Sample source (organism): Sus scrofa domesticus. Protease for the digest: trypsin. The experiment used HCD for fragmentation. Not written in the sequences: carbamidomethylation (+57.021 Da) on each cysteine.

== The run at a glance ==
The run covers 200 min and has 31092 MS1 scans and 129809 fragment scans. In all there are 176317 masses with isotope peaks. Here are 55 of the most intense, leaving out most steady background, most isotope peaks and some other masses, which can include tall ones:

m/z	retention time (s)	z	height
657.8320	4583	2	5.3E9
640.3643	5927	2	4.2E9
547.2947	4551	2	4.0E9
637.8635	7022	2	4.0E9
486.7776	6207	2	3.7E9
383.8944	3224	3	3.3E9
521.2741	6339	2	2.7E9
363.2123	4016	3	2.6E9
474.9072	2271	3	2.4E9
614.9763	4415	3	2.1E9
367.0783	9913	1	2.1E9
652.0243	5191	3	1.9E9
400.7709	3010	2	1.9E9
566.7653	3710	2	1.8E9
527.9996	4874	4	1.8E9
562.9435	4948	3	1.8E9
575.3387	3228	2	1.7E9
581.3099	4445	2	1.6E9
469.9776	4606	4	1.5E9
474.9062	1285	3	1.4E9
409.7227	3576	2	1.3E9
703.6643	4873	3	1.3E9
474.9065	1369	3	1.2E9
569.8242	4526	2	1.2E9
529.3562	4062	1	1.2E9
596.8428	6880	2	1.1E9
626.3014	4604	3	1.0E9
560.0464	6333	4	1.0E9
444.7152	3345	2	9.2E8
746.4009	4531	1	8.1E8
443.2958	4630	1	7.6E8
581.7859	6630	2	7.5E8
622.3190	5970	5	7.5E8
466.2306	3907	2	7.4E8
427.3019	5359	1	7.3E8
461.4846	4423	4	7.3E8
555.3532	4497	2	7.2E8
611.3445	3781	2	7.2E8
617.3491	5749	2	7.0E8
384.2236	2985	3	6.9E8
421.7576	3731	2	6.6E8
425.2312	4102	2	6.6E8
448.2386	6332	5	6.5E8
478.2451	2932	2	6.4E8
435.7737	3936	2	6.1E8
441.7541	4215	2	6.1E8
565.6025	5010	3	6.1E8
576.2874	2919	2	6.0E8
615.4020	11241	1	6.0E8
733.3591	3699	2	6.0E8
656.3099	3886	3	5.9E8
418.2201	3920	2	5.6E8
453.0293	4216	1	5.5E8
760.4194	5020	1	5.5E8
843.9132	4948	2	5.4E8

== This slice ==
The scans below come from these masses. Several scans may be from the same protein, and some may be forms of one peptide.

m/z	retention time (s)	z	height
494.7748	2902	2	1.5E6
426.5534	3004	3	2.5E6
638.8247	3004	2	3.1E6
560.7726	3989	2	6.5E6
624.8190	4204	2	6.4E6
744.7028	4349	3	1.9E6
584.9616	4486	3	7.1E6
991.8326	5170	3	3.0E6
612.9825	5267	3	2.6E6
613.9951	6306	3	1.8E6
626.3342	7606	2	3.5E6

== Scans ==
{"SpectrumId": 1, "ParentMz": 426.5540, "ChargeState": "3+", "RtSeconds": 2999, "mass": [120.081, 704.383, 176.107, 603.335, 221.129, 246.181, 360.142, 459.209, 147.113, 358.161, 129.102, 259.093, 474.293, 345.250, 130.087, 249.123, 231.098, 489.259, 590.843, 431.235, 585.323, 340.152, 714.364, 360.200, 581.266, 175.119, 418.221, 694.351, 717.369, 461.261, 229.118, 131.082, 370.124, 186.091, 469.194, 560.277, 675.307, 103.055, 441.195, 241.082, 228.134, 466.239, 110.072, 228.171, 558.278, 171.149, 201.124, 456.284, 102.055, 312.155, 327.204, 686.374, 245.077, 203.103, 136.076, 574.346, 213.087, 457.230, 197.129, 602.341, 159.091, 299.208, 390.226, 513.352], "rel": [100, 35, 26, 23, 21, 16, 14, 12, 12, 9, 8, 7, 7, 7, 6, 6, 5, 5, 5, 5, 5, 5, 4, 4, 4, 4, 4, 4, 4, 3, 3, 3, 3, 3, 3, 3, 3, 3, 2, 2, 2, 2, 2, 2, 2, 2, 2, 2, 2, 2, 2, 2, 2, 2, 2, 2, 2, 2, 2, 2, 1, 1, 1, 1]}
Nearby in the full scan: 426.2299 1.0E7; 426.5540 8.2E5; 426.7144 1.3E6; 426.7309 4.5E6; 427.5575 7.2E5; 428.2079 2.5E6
Fragment matches: imm E = 102.055, imm F = 120.081, y1 = 175.119, int. LDE-H2O = 340.152, int. LDE = 358.161, y3 = 360.200, a3 = 390.226, b3 = 418.221, y4 = 431.235, a4 = 461.261, b4 = 489.259, y5 = 560.277, a5 = 574.346, b5 = 602.341, y6 = 675.307, b6 = 717.369
Likeliest peptide: RNFALDEAGQR as its M+1 isotope (85%) / something else (15%)
From: Plasma membrane ascorbate-dependent reductase CYBRD1 (A0A481BNG1)

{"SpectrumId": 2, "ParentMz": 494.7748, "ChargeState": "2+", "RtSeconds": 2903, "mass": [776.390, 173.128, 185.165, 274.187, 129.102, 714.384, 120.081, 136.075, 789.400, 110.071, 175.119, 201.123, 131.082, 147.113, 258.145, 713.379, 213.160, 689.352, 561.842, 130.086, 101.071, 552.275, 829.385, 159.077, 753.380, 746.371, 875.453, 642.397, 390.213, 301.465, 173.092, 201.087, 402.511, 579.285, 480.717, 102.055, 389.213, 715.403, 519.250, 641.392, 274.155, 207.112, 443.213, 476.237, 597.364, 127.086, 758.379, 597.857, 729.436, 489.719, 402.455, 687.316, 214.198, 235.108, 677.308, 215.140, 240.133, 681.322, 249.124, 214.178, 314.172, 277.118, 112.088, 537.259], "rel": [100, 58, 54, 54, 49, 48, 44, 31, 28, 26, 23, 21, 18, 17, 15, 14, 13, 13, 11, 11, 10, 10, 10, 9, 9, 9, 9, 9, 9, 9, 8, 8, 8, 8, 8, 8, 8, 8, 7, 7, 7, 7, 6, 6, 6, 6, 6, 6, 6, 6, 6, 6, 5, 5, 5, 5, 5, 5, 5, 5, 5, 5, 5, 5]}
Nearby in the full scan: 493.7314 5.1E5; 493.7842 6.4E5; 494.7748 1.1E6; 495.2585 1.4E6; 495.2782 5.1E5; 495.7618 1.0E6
Fragment matches: imm Q = 101.071, imm E = 102.055, imm R-NH3 = 112.088, y1 = 175.119, a2 = 185.165, b2 = 213.160, int. SGL-H2O = 240.133, int. SGL = 258.145, y3 = 390.213, y4 = 519.250, y6 = 689.352, y7-H2O = 758.379, y7 = 776.390, y8 = 875.453
Likeliest peptide: LVSGLESQR (99%)
From: T-box transcription factor 2 (TBX2, A0A4X1ST68)

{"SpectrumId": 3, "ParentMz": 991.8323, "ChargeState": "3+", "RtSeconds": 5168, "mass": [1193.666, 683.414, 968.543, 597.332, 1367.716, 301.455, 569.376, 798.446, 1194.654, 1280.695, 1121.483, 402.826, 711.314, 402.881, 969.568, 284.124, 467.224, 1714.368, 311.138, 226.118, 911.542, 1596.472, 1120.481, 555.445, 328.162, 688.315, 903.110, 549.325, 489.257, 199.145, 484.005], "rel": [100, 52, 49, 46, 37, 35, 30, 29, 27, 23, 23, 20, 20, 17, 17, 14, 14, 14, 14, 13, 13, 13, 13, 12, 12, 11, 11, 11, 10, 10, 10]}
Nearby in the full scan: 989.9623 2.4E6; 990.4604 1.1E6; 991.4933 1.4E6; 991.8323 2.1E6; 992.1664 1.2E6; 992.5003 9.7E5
Fragment matches: int. PQ = 226.118, int. PGE = 284.124, b3-NH3 = 311.138, b3 = 328.162, b5-NH3 = 467.224, y5 = 569.376, y11++ = 597.332, y6 = 683.414, b14++ = 711.314, y7 = 798.446, y8 = 911.542, y9 = 968.543, b11-NH3 = 1121.483, y11 = 1193.666, y12 = 1280.695, y13 = 1367.716
Likeliest peptide: QAQGVQQSHSSPGEIASSPQGLDNPALLR as its M+1 isotope (90%)
From: Regulator of solute carriers 1 (A0A4X1W905)

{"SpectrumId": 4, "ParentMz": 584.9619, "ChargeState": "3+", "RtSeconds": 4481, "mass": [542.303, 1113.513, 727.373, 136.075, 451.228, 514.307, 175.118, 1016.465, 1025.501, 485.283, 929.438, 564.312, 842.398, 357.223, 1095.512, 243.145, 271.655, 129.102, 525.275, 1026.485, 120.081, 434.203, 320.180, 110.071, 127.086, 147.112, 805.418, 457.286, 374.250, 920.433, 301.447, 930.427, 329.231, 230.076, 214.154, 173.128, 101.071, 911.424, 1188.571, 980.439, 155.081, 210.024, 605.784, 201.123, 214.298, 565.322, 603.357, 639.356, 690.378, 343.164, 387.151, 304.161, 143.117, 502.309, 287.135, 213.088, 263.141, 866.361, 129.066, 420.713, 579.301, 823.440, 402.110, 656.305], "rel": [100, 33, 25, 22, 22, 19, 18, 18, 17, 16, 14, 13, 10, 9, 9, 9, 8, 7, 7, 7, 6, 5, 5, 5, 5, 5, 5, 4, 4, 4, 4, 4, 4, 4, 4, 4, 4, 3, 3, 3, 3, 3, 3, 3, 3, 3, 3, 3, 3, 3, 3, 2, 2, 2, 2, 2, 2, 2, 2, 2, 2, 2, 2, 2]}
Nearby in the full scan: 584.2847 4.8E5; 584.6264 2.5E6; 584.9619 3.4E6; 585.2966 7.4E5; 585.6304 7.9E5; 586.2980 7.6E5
Fragment matches: imm Q = 101.071, imm F = 120.081, int. GP-CO = 127.086, imm Y = 136.075, int. GP = 155.081, int. TV-CO = 173.128, y1 = 175.118, int. TV = 201.123, b4++ = 243.145, b5-NH3++ = 263.141, b5++ = 271.655, y2-NH3 = 287.135, y2 = 304.161, b6++ = 320.180, a3 = 329.231, b3 = 357.223, int. PSSD = 387.151, y3-NH3 = 434.203, y3 = 451.228, a4 = 457.286, b4 = 485.283, a5 = 514.307, b5-NH3 = 525.275, b5 = 542.303, y4 = 564.312, y10++ = 605.784, b6 = 639.356, y5 = 727.373, b8-H2O = 805.418, b8 = 823.440, y6 = 842.398, y7-H2O = 911.424, y7 = 929.438, y8 = 1016.465, b10 = 1025.501, y9-H2O = 1095.512, y9 = 1113.513, b11 = 1188.571
Likeliest peptide: RTVQGPPSSDYIFER as its M+1 isotope (99%)
From: Ornithine aminotransferase (B0LY44)

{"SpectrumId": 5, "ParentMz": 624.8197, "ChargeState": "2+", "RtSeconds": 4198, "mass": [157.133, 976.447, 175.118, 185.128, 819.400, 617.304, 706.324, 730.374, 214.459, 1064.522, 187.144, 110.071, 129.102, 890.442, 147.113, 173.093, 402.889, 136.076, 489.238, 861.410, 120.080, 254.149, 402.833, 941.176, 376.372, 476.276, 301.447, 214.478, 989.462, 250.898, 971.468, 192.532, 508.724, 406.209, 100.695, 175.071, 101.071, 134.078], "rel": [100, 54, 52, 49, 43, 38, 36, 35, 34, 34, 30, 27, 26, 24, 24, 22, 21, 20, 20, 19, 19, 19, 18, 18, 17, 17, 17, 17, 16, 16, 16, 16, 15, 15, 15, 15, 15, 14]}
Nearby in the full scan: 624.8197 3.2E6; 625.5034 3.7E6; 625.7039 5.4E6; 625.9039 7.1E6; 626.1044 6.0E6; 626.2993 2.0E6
Fragment matches: y1-H2O = 129.102, y1 = 147.113, a2 = 157.133, b2 = 185.128, b3-H2O = 254.149, y4 = 476.276, y9++ = 489.238, y6 = 706.324, y7 = 819.400, y8 = 890.442, y10 = 1064.522
Likeliest peptide: ALSSALDDTEVK (99%)
From: Vesicle-associated membrane protein-associated protein B (VAPB, A5GFS8)

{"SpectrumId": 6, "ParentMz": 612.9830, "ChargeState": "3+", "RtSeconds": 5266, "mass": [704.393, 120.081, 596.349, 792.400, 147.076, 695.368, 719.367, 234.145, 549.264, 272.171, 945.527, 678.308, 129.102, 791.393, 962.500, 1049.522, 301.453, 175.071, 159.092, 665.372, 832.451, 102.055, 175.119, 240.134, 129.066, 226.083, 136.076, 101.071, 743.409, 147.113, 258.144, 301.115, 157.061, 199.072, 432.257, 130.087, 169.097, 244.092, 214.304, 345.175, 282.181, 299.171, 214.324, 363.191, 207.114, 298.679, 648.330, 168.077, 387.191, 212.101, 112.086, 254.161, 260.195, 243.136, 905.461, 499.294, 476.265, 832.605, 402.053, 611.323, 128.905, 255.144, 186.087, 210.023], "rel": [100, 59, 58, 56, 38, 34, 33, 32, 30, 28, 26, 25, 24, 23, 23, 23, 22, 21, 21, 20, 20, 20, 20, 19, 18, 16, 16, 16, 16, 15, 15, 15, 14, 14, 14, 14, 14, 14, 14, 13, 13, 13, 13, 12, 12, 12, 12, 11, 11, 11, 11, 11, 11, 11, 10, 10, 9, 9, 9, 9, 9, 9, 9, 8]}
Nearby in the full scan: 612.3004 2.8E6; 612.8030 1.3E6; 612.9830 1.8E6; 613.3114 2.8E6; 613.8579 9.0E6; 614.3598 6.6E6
Fragment matches: imm Q = 101.071, a1 = 102.055, imm R-NH3 = 112.086, imm F = 120.081, y1 = 175.119, b2-H2O = 226.083, b2 = 244.092, y2-H2O = 254.161, y2-NH3 = 255.144, y2 = 272.171, y5++ = 298.679, int. NAD = 301.115, y4 = 499.294, y5 = 596.349, int. PRPSVQ = 665.372, y12++ = 704.393, y6 = 743.409
Likeliest peptide: ENADPRPSVQFPNLPR (90%)
From: Regulator of solute carriers 1 (A0A4X1W905)

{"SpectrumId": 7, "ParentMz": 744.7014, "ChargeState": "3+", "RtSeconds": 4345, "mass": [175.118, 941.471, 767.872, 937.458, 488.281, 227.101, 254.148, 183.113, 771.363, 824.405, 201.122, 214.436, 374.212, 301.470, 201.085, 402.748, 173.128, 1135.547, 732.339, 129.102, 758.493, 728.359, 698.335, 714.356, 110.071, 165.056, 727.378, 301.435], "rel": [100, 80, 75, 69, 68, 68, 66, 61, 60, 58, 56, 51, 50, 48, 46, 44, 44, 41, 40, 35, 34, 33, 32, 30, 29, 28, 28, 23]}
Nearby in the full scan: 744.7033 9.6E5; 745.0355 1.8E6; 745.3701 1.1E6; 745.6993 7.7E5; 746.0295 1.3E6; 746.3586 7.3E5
Fragment matches: imm H = 110.071, a2 = 173.128, y1 = 175.118, b2-H2O = 183.113, int. AE = 201.085, b2 = 201.122, int. PE = 227.101, b3-H2O = 254.148, y4 = 374.212, y8 = 714.356, y17++ = 732.339, y18++ = 767.872, y9 = 771.363, y19++ = 824.405, y21++ = 937.458, y11 = 941.471, y13 = 1135.547
Likeliest peptide: VTASPEIAEAGAGHGLGPAGDAGAR (90%)
From: Ubiquitin carboxyl-terminal hydrolase (A0A480JBG5)

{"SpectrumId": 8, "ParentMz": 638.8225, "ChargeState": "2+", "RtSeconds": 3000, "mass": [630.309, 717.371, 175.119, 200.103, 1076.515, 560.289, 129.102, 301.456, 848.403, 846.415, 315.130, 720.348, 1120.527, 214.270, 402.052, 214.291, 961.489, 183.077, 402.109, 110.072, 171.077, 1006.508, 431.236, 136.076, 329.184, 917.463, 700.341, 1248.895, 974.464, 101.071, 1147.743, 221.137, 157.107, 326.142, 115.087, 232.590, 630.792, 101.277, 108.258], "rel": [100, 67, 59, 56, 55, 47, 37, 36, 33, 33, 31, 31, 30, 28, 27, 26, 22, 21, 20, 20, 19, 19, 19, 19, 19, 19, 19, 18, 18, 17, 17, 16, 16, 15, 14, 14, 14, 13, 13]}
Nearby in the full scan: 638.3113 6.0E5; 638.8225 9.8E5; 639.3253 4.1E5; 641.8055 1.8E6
Fragment matches: imm Q = 101.071, y1-H2O = 157.107, y1 = 175.119, y4 = 431.236, y5 = 560.289, precursor-NH3++ = 630.309, b6-NH3 = 700.341, b6 = 717.371, b7 = 846.415, b8 = 917.463, b9 = 974.464, y9 = 1006.508, y10 = 1120.527
Likeliest peptide: RNFALDEAGQR (99%)
From: Plasma membrane ascorbate-dependent reductase CYBRD1 (A0A481BNG1)

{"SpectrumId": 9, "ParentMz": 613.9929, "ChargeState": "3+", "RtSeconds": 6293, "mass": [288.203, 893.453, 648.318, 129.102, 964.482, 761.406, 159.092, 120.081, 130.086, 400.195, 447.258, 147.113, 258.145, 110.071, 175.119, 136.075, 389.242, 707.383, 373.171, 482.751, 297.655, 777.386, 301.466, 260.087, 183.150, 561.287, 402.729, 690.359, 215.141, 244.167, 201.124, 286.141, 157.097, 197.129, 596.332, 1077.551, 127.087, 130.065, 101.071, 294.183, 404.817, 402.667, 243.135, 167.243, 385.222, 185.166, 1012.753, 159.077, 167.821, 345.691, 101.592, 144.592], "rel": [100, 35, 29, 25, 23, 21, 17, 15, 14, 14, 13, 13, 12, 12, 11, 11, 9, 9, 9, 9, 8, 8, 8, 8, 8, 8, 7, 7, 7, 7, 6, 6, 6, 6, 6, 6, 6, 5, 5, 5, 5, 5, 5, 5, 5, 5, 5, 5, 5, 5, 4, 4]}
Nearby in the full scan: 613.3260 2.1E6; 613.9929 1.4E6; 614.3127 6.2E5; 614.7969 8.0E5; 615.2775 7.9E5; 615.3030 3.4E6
Fragment matches: y1-H2O = 129.102, y1-NH3 = 130.086, y1 = 147.113, y2-H2O = 258.145, int. SGD = 260.087, int. GDL = 286.141, b5++ = 297.655, int. LSGD = 373.171, y3 = 389.242, b3 = 400.195, b9++ = 482.751, y5 = 561.287, y6 = 648.318, b6-NH3 = 690.359, b6 = 707.383, y7 = 761.406, b8 = 893.453, b9 = 964.482, b10 = 1077.551
Likeliest peptide: ERNPPLADALLSGDLEK as its M+2 isotope (99%)
From: Regulator of solute carriers 1 (A0A4X1W905)

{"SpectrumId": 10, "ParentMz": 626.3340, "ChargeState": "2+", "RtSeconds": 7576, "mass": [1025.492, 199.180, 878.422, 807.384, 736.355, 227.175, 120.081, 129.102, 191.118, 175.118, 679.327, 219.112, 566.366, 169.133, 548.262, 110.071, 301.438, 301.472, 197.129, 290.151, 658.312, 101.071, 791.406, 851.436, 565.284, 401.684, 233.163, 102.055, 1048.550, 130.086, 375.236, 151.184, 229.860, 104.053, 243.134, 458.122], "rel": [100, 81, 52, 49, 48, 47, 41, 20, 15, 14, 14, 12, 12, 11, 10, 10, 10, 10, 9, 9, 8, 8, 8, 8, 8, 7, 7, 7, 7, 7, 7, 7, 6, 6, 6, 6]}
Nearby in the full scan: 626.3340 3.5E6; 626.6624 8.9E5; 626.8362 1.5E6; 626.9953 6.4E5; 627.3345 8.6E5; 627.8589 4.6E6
Fragment matches: imm F = 120.081, y1 = 175.118, int. FA-CO = 191.118, a2 = 199.180, int. FA = 219.112, b2 = 227.175, y4-NH3 = 548.262, y4 = 565.284, y5 = 679.327, y6 = 736.355, y7 = 807.384, y8 = 878.422, y9 = 1025.492
Likeliest peptide: IIFAAGNFWGR (99%)
From: Ornithine aminotransferase (B0LY44)

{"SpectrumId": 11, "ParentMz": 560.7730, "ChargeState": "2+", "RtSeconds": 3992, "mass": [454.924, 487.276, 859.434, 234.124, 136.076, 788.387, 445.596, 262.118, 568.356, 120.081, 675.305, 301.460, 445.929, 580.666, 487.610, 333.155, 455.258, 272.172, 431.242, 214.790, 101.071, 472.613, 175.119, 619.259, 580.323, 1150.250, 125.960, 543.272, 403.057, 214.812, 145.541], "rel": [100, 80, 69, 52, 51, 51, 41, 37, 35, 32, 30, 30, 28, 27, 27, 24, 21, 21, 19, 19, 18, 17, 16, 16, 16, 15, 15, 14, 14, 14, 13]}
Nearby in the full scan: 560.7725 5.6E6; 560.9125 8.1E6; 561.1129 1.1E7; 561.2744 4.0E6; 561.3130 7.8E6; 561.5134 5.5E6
Fragment matches: imm Q = 101.071, imm F = 120.081, y1 = 175.119, a2 = 234.124, b2 = 262.118, b3 = 333.155, y6 = 675.305, y7 = 788.387
Likeliest peptide: NFALDEAGQR (99%)
From: Plasma membrane ascorbate-dependent reductase CYBRD1 (A0A481BNG1)

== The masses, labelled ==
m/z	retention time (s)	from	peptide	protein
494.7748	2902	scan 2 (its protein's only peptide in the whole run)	LVSGLESQR	TBX2 (rests on one peptide)
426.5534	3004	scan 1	RNFALDEAGQR as its M+1 isotope	Plasma membrane ascorbate-dependent reductase CYBRD1 (A0A481BNG1)
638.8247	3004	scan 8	RNFALDEAGQR	Plasma membrane ascorbate-dependent reductase CYBRD1 (A0A481BNG1)
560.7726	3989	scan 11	NFALDEAGQR	Plasma membrane ascorbate-dependent reductase CYBRD1 (A0A481BNG1)
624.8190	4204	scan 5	ALSSALDDTEVK	VAPB
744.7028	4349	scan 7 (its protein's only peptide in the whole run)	VTASPEIAEAGAGHGLGPAGDAGAR	Ubiquitin carboxyl-terminal hydrolase (A0A480JBG5) (rests on one peptide)
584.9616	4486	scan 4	RTVQGPPSSDYIFER as its M+1 isotope	Ornithine aminotransferase (B0LY44)
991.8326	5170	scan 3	QAQGVQQSHSSPGEIASSPQGLDNPALLR as its M+1 isotope	Regulator of solute carriers 1 (A0A4X1W905)
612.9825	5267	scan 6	ENADPRPSVQFPNLPR	Regulator of solute carriers 1 (A0A4X1W905)
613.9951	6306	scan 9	ERNPPLADALLSGDLEK as its M+2 isotope	Regulator of solute carriers 1 (A0A4X1W905)
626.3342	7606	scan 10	IIFAAGNFWGR	Ornithine aminotransferase (B0LY44)

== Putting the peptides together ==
- Scans 1, 8 and 11: 2 peptides of Plasma membrane ascorbate-dependent reductase CYBRD1 (A0A481BNG1). These scans cover residues 328-338 of its 341 residues.
- Scans 3, 6 and 9: 3 peptides of Regulator of solute carriers 1 (A0A4X1W905). These scans cover residues 78-93, 111-139 and 154-170 of its 1028 residues.
- Scans 4 and 10: 2 peptides of Ornithine aminotransferase (B0LY44). These scans cover residues 32-46 and 170-180 of its 439 residues.